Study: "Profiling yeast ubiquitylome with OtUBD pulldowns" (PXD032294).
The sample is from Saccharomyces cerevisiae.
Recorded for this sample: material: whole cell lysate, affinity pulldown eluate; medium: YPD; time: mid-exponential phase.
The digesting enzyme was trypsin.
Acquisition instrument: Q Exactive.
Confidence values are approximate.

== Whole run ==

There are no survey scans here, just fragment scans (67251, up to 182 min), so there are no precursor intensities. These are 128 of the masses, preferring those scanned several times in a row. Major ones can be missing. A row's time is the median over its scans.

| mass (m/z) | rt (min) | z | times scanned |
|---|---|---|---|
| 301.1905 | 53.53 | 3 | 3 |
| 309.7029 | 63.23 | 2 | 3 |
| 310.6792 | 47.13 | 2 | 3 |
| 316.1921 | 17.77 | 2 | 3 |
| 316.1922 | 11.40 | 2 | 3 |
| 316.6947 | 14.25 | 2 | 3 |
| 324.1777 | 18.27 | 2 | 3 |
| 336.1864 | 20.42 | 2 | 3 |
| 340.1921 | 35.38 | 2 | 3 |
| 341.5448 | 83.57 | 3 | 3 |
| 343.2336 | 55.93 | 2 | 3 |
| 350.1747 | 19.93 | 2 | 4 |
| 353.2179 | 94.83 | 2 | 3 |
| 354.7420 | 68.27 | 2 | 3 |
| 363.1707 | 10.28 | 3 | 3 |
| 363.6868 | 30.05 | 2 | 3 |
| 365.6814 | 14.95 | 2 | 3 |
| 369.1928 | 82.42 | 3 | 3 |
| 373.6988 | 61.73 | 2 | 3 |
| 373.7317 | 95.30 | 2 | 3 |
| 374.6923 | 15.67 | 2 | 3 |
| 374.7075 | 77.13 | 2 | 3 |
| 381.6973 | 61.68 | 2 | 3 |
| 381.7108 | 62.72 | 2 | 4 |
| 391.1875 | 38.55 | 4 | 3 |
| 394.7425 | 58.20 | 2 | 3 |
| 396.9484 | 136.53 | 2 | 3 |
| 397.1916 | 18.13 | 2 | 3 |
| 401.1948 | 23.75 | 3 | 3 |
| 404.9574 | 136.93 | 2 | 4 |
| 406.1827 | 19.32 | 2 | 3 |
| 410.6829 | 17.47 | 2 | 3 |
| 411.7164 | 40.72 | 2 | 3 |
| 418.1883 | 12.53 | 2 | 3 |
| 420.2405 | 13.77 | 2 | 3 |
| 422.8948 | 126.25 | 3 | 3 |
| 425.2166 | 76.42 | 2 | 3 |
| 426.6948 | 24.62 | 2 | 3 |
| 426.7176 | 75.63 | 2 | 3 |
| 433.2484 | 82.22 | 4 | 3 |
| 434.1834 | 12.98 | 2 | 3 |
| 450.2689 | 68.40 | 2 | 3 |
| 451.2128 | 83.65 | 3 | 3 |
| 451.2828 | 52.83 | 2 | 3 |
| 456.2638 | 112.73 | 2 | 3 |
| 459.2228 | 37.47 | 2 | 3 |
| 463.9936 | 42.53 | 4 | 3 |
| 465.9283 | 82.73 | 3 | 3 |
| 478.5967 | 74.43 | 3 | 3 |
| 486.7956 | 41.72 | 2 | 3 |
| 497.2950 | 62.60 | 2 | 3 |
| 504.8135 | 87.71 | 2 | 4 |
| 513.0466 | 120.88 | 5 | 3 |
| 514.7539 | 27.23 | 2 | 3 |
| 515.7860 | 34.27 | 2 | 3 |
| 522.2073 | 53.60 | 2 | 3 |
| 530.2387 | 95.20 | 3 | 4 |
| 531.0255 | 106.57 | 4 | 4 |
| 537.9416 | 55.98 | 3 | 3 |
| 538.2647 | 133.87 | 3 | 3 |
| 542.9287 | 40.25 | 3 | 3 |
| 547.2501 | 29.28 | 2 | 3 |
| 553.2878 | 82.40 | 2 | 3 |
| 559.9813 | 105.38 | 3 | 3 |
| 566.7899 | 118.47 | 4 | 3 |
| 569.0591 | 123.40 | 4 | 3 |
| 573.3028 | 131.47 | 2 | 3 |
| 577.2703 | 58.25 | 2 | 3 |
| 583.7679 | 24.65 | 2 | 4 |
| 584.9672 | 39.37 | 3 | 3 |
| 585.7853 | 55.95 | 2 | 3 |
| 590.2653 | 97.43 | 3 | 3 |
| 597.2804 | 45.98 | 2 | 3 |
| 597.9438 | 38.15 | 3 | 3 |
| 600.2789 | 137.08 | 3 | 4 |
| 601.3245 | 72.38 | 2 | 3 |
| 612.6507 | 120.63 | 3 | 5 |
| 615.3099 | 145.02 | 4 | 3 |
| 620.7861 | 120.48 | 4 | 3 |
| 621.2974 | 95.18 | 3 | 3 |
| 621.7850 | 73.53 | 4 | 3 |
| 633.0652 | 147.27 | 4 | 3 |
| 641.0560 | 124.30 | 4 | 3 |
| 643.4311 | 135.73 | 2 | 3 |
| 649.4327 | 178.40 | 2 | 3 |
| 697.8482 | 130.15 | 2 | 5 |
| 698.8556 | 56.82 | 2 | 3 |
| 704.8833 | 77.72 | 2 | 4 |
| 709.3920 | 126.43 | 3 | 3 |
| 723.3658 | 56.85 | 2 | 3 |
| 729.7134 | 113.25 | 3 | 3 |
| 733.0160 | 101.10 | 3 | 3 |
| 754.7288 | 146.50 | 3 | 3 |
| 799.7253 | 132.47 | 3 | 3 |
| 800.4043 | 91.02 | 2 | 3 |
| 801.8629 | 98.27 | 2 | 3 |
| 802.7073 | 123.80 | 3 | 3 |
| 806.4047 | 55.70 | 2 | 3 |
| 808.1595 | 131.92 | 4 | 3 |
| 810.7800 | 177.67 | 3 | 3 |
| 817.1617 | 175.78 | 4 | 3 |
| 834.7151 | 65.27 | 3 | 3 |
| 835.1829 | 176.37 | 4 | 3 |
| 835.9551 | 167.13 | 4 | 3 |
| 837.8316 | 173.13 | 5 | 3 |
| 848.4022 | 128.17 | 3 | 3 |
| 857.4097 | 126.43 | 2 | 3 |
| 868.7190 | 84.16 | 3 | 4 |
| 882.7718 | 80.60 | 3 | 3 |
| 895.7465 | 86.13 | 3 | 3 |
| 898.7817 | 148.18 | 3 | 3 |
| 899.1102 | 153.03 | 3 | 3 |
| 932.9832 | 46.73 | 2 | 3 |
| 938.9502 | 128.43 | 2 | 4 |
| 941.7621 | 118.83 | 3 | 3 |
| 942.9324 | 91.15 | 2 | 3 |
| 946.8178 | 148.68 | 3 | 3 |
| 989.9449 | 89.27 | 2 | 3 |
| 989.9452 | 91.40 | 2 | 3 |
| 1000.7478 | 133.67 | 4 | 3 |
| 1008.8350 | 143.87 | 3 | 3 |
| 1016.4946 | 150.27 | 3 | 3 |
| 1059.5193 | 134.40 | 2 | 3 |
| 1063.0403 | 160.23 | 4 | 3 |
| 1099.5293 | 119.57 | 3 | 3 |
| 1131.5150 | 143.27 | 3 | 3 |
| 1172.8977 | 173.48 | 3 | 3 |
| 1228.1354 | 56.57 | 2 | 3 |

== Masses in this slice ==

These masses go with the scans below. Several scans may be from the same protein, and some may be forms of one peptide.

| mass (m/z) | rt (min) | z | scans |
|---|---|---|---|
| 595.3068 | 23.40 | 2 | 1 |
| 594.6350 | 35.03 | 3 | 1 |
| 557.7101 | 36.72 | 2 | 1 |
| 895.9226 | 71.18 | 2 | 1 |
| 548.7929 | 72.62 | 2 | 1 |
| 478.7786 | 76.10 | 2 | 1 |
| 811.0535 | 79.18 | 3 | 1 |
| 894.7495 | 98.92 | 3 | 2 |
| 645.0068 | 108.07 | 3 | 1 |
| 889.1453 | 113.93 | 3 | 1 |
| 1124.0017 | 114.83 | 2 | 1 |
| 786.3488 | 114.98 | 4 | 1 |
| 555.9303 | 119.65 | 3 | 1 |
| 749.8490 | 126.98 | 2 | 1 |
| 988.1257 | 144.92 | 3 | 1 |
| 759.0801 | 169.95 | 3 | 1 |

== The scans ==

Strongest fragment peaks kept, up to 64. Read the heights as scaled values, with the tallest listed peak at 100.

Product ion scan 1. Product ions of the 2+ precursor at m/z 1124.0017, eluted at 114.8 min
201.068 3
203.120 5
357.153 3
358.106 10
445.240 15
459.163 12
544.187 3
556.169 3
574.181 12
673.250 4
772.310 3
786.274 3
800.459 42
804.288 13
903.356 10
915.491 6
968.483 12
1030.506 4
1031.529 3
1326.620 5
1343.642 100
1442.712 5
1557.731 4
Match: no peptide assigned

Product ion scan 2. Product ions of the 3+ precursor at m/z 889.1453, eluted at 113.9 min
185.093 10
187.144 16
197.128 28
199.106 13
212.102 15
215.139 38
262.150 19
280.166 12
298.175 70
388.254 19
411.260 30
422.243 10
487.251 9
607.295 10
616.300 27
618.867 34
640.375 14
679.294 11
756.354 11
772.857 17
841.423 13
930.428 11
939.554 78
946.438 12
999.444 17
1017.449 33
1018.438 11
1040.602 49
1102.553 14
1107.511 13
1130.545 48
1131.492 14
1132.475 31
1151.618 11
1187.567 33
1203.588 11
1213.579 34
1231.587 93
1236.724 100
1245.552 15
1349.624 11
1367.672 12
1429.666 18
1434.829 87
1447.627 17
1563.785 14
Match: ERPSTANSSSITPTPVTPNNLIQIK
Certainty: strong, 90%
Other possibilities: -
Ions assigned:
185.093 10 int. PS
187.144 16 int. IT-CO
197.128 28 int. PV
199.106 13 int. TP
212.102 15 int. PN
215.139 38 int. IT
262.150 19 ?
280.166 12 int. TPV-H2O
298.175 70 int. TPV
388.254 19 y3
411.260 30 ?
422.243 10 ?
487.251 9 ?
607.295 10 b12-H2O^2+
616.300 27 b12^2+
618.867 34 y11^2+
640.375 14 ?
679.294 11 ?
756.354 11 b7
772.857 17 ?
841.423 13 ?
930.428 11 b9
939.554 78 y8
946.438 12 ?
999.444 17 b10-H2O
1017.449 33 b10
1018.438 11 ?
1040.602 49 y9
1102.553 14 ?
1107.511 13 ?
1130.545 48 b11
1131.492 14 ?
1132.475 31 ?
1151.618 11 ?
1187.567 33 ?
1203.588 11 a12
1213.579 34 b12-H2O
1231.587 93 b12
1236.724 100 y11
1245.552 15 ?
1349.624 11 ?
1367.672 12 ?
1429.666 18 b14
1434.829 87 y13
1447.627 17 ?
1563.785 14 ?

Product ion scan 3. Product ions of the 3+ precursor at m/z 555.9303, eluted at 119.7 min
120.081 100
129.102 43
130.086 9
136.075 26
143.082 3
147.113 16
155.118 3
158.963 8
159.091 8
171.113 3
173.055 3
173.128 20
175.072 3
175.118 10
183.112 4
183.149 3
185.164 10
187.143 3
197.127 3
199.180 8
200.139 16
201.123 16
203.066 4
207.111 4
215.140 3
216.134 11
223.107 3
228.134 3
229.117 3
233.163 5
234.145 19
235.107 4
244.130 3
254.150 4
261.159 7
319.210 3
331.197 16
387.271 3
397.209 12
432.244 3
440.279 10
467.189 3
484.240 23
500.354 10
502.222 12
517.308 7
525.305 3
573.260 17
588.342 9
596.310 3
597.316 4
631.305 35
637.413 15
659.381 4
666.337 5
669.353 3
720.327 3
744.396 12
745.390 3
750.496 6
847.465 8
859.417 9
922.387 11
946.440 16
Match: SKGNDAFSDLFSYSK
Certainty: very strong, 99%
Other possibilities: -
Ions assigned:
120.081 100 immonium F
129.102 43 y1-H2O
130.086 9 y1-NH3
136.075 26 immonium Y
143.082 3 ?
147.113 16 y1
155.118 3 ?
158.963 8 ?
159.091 8 ?
171.113 3 ?
173.055 3 ?
173.128 20 ?
175.072 3 int. SD-CO
175.118 10 ?
183.112 4 ?
183.149 3 ?
185.164 10 ?
187.143 3 ?
197.127 3 ?
199.180 8 ?
200.139 16 ?
201.123 16 int. DL-CO
203.066 4 int. SD
207.111 4 int. FS-CO
215.140 3 ?
216.134 11 b2
223.107 3 ?
228.134 3 ?
229.117 3 int. DL
233.163 5 int. LF-CO
234.145 19 y2
235.107 4 int. FS
244.130 3 ?
254.150 4 ?
261.159 7 int. LF
319.210 3 ?
331.197 16 ?
387.271 3 ?
397.209 12 y3
432.244 3 ?
440.279 10 ?
467.189 3 ?
484.240 23 y4
500.354 10 ?
502.222 12 b5
517.308 7 ?
525.305 3 ?
573.260 17 b6
588.342 9 ?
596.310 3 ?
597.316 4 ?
631.305 35 y5
637.413 15 ?
659.381 4 ?
666.337 5 ?
669.353 3 ?
720.327 3 b7
744.396 12 y6
745.390 3 ?
750.496 6 ?
847.465 8 ?
859.417 9 y7
922.387 11 b9
946.440 16 y8

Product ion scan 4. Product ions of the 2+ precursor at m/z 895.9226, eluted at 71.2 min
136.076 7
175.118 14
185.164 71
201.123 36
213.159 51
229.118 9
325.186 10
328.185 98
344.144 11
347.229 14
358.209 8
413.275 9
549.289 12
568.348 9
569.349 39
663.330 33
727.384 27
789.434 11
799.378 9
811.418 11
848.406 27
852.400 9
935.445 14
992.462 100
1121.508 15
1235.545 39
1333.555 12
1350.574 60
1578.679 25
Match: LVDIDNEGSNANSDSLK
Certainty: very strong, 99%
Other possibilities: -
Ions assigned:
136.076 7 ?
175.118 14 ?
185.164 71 a2
201.123 36 int. SL
213.159 51 b2
229.118 9 int. DI
325.186 10 ?
328.185 98 b3
344.144 11 int. DID
347.229 14 y3
358.209 8 ?
413.275 9 ?
549.289 12 y5
568.348 9 ?
569.349 39 ?
663.330 33 y6
727.384 27 ?
789.434 11 ?
799.378 9 b7
811.418 11 ?
848.406 27 y8
852.400 9 ?
935.445 14 y9
992.462 100 y10
1121.508 15 y11
1235.545 39 y12
1333.555 12 y13-NH3
1350.574 60 y13
1578.679 25 y15

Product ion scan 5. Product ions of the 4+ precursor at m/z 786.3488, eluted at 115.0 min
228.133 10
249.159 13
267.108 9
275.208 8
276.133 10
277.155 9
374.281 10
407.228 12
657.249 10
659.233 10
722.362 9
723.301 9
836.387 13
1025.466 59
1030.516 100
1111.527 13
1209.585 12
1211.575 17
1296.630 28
Match: NSGDDTSMLFQDDESDQKVPWEEDVKK
Certainty: weak, 60%
Other possibilities: -
Ions assigned:
228.133 10 ?
249.159 13 ?
267.108 9 ?
275.208 8 y2
276.133 10 ?
277.155 9 ?
374.281 10 y3
407.228 12 ?
657.249 10 int. PWEED
659.233 10 b7-H2O
722.362 9 ?
723.301 9 ?
836.387 13 ?
1025.466 59 ?
1030.516 100 y8
1111.527 13 y18^2+
1209.585 12 ?
1211.575 17 ?
1296.630 28 ?

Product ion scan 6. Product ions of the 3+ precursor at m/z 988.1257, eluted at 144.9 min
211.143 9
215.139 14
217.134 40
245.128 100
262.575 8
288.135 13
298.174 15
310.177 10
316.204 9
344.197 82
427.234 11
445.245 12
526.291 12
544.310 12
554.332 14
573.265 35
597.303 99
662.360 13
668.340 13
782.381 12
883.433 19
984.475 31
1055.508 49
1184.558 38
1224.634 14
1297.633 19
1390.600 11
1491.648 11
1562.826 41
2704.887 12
Match: LIMSC[Methylthio]QPPDFTNMKIDTSLNGNNAYK with an M+1 precursor
Certainty: weak, 55%
Other possibilities: -
Ions assigned:
211.143 9 ?
215.139 14 ?
217.134 40 ?
245.128 100 ?
262.575 8 ?
288.135 13 ?
298.174 15 ?
310.177 10 y2
316.204 9 ?
344.197 82 ?
427.234 11 b4-H2O
445.245 12 b4
526.291 12 ?
544.310 12 ?
554.332 14 ?
573.265 35 ?
597.303 99 ?
662.360 13 ?
668.340 13 ?
782.381 12 ?
883.433 19 y16-H2O^2+
984.475 31 ?
1055.508 49 ?
1184.558 38 y21^2+
1224.634 14 ?
1297.633 19 ?
1390.600 11 ?
1491.648 11 ?
1562.826 41 ?
2704.887 12 ?

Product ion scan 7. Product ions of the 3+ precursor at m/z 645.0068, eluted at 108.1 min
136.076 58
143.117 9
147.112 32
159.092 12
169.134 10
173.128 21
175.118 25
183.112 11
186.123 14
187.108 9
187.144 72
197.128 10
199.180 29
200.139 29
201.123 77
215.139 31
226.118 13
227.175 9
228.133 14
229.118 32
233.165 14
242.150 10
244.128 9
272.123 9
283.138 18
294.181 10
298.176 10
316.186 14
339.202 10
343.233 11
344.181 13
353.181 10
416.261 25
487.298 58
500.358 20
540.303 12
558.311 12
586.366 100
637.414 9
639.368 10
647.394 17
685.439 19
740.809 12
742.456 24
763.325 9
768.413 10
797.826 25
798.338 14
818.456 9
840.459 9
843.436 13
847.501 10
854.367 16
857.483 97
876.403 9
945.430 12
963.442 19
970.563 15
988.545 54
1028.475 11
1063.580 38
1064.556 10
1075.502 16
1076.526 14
Match: FKENEDLSLN[Deamidated]GVVALQR
Certainty: very strong, 99%
Other possibilities: -
Ions assigned:
136.076 58 ?
143.117 9 ?
147.112 32 ?
159.092 12 ?
169.134 10 ?
173.128 21 ?
175.118 25 y1
183.112 11 ?
186.123 14 ?
187.108 9 ?
187.144 72 ?
197.128 10 ?
199.180 29 ?
200.139 29 ?
201.123 77 ?
215.139 31 ?
226.118 13 ?
227.175 9 ?
228.133 14 ?
229.118 32 ?
233.165 14 ?
242.150 10 ?
244.128 9 ?
272.123 9 int. N[Deamidated]GV
283.138 18 ?
294.181 10 ?
298.176 10 ?
316.186 14 ?
339.202 10 ?
343.233 11 ?
344.181 13 ?
353.181 10 ?
416.261 25 y3
487.298 58 y4
500.358 20 ?
540.303 12 ?
558.311 12 ?
586.366 100 y5
637.414 9 ?
639.368 10 ?
647.394 17 ?
685.439 19 y6
740.809 12 ?
742.456 24 y7
763.325 9 b6
768.413 10 ?
797.826 25 ?
798.338 14 ?
818.456 9 ?
840.459 9 y8-NH3
843.436 13 ?
847.501 10 ?
854.367 16 ?
857.483 97 y8
876.403 9 b7
945.430 12 b8-H2O
963.442 19 b8
970.563 15 y9
988.545 54 ?
1028.475 11 ?
1063.580 38 ?
1064.556 10 ?
1075.502 16 ?
1076.526 14 b9

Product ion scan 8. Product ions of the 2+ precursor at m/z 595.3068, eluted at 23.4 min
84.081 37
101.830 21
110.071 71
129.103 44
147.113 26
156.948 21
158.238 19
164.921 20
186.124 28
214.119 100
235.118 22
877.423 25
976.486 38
Match: VNVEENKTEK
Certainty: strong, 90%
Other possibilities: -
Ions assigned:
84.081 37 immonium K-NH3
101.830 21 ?
110.071 71 ?
129.103 44 y1-H2O
147.113 26 y1
156.948 21 ?
158.238 19 ?
164.921 20 ?
186.124 28 a2
214.119 100 b2
235.118 22 ?
877.423 25 y7
976.486 38 y8

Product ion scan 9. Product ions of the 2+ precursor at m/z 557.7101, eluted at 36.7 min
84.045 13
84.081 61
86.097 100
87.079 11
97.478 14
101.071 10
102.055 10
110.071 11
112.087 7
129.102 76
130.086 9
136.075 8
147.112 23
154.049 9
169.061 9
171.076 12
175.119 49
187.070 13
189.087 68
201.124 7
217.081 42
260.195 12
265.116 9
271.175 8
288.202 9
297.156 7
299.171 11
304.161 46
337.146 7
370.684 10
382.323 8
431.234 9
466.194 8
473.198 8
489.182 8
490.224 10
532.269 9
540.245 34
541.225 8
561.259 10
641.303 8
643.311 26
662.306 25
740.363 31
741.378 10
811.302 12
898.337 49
Match: SESC[Methylthio]TAADER
Certainty: very strong, 99%
Other possibilities: -
Ions assigned:
84.045 13 immonium E-H2O
84.081 61 ?
86.097 100 ?
87.079 11 ?
97.478 14 ?
101.071 10 ?
102.055 10 immonium E
110.071 11 ?
112.087 7 immonium R-NH3
129.102 76 ?
130.086 9 ?
136.075 8 ?
147.112 23 ?
154.049 9 ?
169.061 9 ?
171.076 12 ?
175.119 49 y1
187.070 13 ?
189.087 68 a2
201.124 7 ?
217.081 42 b2
260.195 12 ?
265.116 9 ?
271.175 8 ?
288.202 9 ?
297.156 7 ?
299.171 11 ?
304.161 46 y2
337.146 7 ?
370.684 10 ?
382.323 8 ?
431.234 9 ?
466.194 8 ?
473.198 8 y4-NH3
489.182 8 ?
490.224 10 y4
532.269 9 ?
540.245 34 ?
541.225 8 ?
561.259 10 y5
641.303 8 ?
643.311 26 ?
662.306 25 y6
740.363 31 ?
741.378 10 ?
811.302 12 y7
898.337 49 y8

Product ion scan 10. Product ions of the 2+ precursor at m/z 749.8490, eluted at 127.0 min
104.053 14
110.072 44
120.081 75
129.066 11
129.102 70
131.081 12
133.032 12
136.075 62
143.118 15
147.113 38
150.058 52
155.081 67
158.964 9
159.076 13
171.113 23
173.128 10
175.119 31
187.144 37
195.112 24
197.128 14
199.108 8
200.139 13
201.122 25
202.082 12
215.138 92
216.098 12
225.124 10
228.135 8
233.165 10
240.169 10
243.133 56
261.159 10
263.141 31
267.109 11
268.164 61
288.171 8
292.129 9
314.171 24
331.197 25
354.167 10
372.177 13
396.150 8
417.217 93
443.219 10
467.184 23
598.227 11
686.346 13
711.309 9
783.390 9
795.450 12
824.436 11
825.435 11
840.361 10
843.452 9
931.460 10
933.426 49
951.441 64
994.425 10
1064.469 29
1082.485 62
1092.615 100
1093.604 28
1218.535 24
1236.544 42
Match: no confident match

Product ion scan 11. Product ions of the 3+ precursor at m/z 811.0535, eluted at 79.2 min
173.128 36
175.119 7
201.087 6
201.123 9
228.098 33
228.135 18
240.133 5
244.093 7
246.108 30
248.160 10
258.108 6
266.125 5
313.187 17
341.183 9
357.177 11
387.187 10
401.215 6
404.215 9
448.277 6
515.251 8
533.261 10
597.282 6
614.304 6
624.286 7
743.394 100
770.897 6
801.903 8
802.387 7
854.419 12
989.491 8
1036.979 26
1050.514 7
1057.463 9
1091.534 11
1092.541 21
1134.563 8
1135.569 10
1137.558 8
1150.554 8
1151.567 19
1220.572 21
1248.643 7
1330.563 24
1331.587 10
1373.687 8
Match: SASISGISDHQQEGYQPLEQEK
Certainty: strong, 90%
Other possibilities: -
Ions assigned:
173.128 36 int. SI-CO
175.119 7 ?
201.087 6 ?
201.123 9 int. SI
228.098 33 b3-H2O
228.135 18 ?
240.133 5 ?
244.093 7 ?
246.108 30 b3
248.160 10 ?
258.108 6 int. QE
266.125 5 int. HQ
313.187 17 ?
341.183 9 b4-H2O
357.177 11 ?
387.187 10 y3-NH3
401.215 6 ?
404.215 9 y3
448.277 6 ?
515.251 8 y4-H2O
533.261 10 y4
597.282 6 b12-H2O^2+
614.304 6 ?
624.286 7 ?
743.394 100 y6
770.897 6 ?
801.903 8 ?
802.387 7 ?
854.419 12 y7-NH3
989.491 8 ?
1036.979 26 y18^2+
1050.514 7 ?
1057.463 9 ?
1091.534 11 y9
1092.541 21 ?
1134.563 8 ?
1135.569 10 ?
1137.558 8 ?
1150.554 8 ?
1151.567 19 ?
1220.572 21 y10
1248.643 7 ?
1330.563 24 ?
1331.587 10 ?
1373.687 8 ?

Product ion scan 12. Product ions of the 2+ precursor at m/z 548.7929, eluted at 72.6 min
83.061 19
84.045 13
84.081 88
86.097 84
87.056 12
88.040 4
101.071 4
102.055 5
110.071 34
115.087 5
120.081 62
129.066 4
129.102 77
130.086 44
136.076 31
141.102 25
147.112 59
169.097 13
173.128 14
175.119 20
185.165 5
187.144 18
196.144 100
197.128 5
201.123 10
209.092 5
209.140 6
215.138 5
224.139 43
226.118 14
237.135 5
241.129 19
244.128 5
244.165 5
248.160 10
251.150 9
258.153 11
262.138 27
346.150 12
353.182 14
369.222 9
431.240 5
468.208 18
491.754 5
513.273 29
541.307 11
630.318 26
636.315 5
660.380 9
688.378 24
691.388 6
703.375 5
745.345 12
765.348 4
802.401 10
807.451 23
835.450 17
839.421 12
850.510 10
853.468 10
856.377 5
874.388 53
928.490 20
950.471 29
Match: TRPVSFFDK
Certainty: very strong, 99%
Other possibilities: -
Ions assigned:
83.061 19 ?
84.045 13 ?
84.081 88 immonium K-NH3
86.097 84 ?
87.056 12 ?
88.040 4 immonium D
101.071 4 ?
102.055 5 ?
110.071 34 ?
115.087 5 ?
120.081 62 immonium F
129.066 4 ?
129.102 77 y1-H2O
130.086 44 y1-NH3
136.076 31 ?
141.102 25 ?
147.112 59 y1
169.097 13 ?
173.128 14 ?
175.119 20 ?
185.165 5 ?
187.144 18 ?
196.144 100 ?
197.128 5 ?
201.123 10 ?
209.092 5 ?
209.140 6 ?
215.138 5 ?
224.139 43 ?
226.118 14 ?
237.135 5 ?
241.129 19 b2-NH3
244.128 5 y2-H2O
244.165 5 ?
248.160 10 ?
251.150 9 ?
258.153 11 b2
262.138 27 y2
346.150 12 ?
353.182 14 ?
369.222 9 ?
431.240 5 ?
468.208 18 ?
491.754 5 ?
513.273 29 ?
541.307 11 b5
630.318 26 ?
636.315 5 ?
660.380 9 a6
688.378 24 b6
691.388 6 ?
703.375 5 ?
745.345 12 ?
765.348 4 ?
802.401 10 ?
807.451 23 a7
835.450 17 b7
839.421 12 y7
850.510 10 ?
853.468 10 ?
856.377 5 ?
874.388 53 ?
928.490 20 ?
950.471 29 b8

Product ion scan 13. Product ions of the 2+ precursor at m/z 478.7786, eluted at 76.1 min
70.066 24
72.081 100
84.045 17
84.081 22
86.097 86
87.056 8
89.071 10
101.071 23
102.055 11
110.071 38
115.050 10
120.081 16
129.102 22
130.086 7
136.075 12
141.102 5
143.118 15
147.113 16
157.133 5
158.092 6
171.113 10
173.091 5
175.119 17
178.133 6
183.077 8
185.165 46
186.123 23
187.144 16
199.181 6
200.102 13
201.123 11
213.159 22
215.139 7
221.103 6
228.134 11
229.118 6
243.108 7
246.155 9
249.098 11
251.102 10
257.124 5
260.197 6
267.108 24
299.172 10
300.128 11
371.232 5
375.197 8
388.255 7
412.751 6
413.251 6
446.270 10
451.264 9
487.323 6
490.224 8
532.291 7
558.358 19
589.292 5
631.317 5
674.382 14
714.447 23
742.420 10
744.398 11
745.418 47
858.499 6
Match: TLPLASQAR
Certainty: weak, 55%
Other possibilities: -
Ions assigned:
70.066 24 immonium P
72.081 100 ?
84.045 17 immonium Q-NH3
84.081 22 ?
86.097 86 immonium L/I
87.056 8 ?
89.071 10 ?
101.071 23 immonium Q
102.055 11 ?
110.071 38 ?
115.050 10 ?
120.081 16 ?
129.102 22 ?
130.086 7 ?
136.075 12 ?
141.102 5 ?
143.118 15 ?
147.113 16 ?
157.133 5 ?
158.092 6 y1-NH3
171.113 10 ?
173.091 5 ?
175.119 17 y1
178.133 6 ?
183.077 8 ?
185.165 46 ?
186.123 23 ?
187.144 16 a2
199.181 6 ?
200.102 13 ?
201.123 11 ?
213.159 22 ?
215.139 7 b2
221.103 6 ?
228.134 11 ?
229.118 6 ?
243.108 7 ?
246.155 9 y2
249.098 11 ?
251.102 10 ?
257.124 5 ?
260.197 6 ?
267.108 24 ?
299.172 10 ?
300.128 11 ?
371.232 5 ?
375.197 8 ?
388.255 7 ?
412.751 6 ?
413.251 6 ?
446.270 10 ?
451.264 9 ?
487.323 6 ?
490.224 8 ?
532.291 7 ?
558.358 19 ?
589.292 5 ?
631.317 5 ?
674.382 14 ?
714.447 23 ?
742.420 10 y7
744.398 11 ?
745.418 47 ?
858.499 6 ?

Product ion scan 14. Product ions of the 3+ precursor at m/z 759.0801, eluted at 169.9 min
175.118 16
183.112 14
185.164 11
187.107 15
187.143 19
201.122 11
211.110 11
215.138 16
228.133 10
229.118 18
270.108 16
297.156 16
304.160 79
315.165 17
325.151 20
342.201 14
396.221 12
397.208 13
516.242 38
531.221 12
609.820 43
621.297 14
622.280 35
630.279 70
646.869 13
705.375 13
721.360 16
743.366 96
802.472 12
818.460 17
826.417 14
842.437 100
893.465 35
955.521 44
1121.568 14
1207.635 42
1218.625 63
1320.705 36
Match: IDDSVLHLISNLLVLNPDER
Certainty: very strong, 99%
Other possibilities: -
Ions assigned:
175.118 16 y1
183.112 14 ?
185.164 11 ?
187.107 15 int. SV
187.143 19 ?
201.122 11 a2
211.110 11 b2-H2O
215.138 16 ?
228.133 10 int. NL
229.118 18 b2
270.108 16 ?
297.156 16 int. ISN-H2O
304.160 79 y2
315.165 17 int. ISN
325.151 20 ?
342.201 14 ?
396.221 12 ?
397.208 13 ?
516.242 38 y4
531.221 12 ?
609.820 43 ?
621.297 14 ?
622.280 35 ?
630.279 70 y5
646.869 13 ?
705.375 13 ?
721.360 16 ?
743.366 96 y6
802.472 12 ?
818.460 17 ?
826.417 14 ?
842.437 100 y7
893.465 35 b8
955.521 44 y8
1121.568 14 ?
1207.635 42 b11
1218.625 63 ?
1320.705 36 b12

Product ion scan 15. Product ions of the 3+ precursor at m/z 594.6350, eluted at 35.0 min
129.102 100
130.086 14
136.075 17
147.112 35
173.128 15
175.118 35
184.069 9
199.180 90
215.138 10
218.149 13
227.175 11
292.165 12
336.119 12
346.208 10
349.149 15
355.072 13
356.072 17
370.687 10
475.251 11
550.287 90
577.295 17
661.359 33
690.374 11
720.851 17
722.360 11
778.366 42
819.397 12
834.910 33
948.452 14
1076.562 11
Match: IIDSNYKEESKEQAK
Certainty: very strong, 99%
Other possibilities: -
Ions assigned:
129.102 100 y1-H2O
130.086 14 y1-NH3
136.075 17 immonium Y
147.112 35 y1
173.128 15 ?
175.118 35 ?
184.069 9 ?
199.180 90 a2
215.138 10 ?
218.149 13 y2
227.175 11 b2
292.165 12 int. YK
336.119 12 ?
346.208 10 y3
349.149 15 ?
355.072 13 ?
356.072 17 ?
370.687 10 ?
475.251 11 y4
550.287 90 ?
577.295 17 ?
661.359 33 ?
690.374 11 y6
720.851 17 y12^2+
722.360 11 ?
778.366 42 y13^2+
819.397 12 ?
834.910 33 y14^2+
948.452 14 y8
1076.562 11 y9

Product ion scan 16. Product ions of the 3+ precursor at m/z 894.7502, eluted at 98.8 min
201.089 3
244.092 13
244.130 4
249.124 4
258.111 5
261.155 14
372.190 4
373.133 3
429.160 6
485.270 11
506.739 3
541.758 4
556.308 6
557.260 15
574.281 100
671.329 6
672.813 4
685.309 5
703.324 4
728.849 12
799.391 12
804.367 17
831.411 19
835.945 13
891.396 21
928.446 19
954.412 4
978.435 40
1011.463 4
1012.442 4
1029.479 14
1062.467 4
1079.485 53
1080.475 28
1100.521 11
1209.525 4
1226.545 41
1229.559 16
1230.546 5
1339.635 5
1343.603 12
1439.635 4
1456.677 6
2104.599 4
Match: KQDIADQETAENLFTSSTEPSENK
Certainty: very strong, 99%
Other possibilities: -
Ions assigned:
201.089 3 ?
244.092 13 int. QD
244.130 4 y2-NH3
249.124 4 int. FT
258.111 5 ?
261.155 14 y2
372.190 4 b3
373.133 3 int. DQE
429.160 6 ?
485.270 11 b4
506.739 3 b9-NH3^2+
541.758 4 b10-H2O^2+
556.308 6 b5
557.260 15 y5-NH3
574.281 100 y5
671.329 6 b6
672.813 4 ?
685.309 5 y6-H2O
703.324 4 y6
728.849 12 b13^2+
799.391 12 b7
804.367 17 y7
831.411 19 ?
835.945 13 ?
891.396 21 y8
928.446 19 b8
954.412 4 ?
978.435 40 y9
1011.463 4 b9-H2O
1012.442 4 b9-NH3
1029.479 14 b9
1062.467 4 y10-NH3
1079.485 53 y10
1080.475 28 ?
1100.521 11 b10
1209.525 4 y11-NH3
1226.545 41 y11
1229.559 16 b11
1230.546 5 ?
1339.635 5 y12
1343.603 12 b12
1439.635 4 ?
1456.677 6 b13
2104.599 4 ?

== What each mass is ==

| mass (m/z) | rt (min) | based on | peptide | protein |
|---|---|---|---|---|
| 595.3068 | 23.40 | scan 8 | VNVEENKTEK | SUM1 |
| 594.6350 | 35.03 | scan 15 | IIDSNYKEESKEQAK | SSO2 |
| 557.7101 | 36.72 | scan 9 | SESC[Methylthio]TAADER | SEC16 |
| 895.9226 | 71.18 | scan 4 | LVDIDNEGSNANSDSLK | SUM1 |
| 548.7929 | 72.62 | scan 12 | TRPVSFFDK | DUN1 |
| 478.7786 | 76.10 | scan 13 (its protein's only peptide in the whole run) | TLPLASQAR (uncertain) | LYS5, if the peptide is right (rests on one peptide) |
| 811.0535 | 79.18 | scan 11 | SASISGISDHQQEGYQPLEQEK | SUM1 |
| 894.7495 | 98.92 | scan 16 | KQDIADQETAENLFTSSTEPSENK | SEC16 |
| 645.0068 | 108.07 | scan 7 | FKENEDLSLN[Deamidated]GVVALQR | RFA3 |
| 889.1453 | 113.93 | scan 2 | ERPSTANSSSITPTPVTPNNLIQIK | SUM1 |
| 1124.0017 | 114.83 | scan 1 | unlabelled | - |
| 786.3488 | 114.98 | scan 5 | NSGDDTSMLFQDDESDQKVPWEEDVKK (uncertain) | SEC16, if the peptide is right |
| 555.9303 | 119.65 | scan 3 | SKGNDAFSDLFSYSK | ENT5 |
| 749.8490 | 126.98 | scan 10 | unlabelled | - |
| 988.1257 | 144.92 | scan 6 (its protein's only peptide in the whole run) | LIMSC[Methylthio]QPPDFTNMKIDTSLNGNNAYK with an M+1 precursor (uncertain) | RAD4, if the peptide is right (rests on one peptide) |
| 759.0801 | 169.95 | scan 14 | IDDSVLHLISNLLVLNPDER | DUN1 |

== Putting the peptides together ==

- Scans 2, 4, 8 and 11: 4 peptides of Suppressor of mar1-1 protein (SUM1, P46676). These scans cover residues 302-326, 436-445 and 621-659 of its 1062 residues.
- Scans 9 and 16: 2 peptides of COPII coat assembly protein SEC16 (SEC16, P48415). These scans cover residues 273-296 and 358-367 of its 2195 residues. Scan 5 may belong here too.
- Scans 12 and 14: 2 peptides of DNA damage response protein kinase DUN1 (DUN1, P39009). These scans cover residues 191-199 and 449-468 of its 513 residues.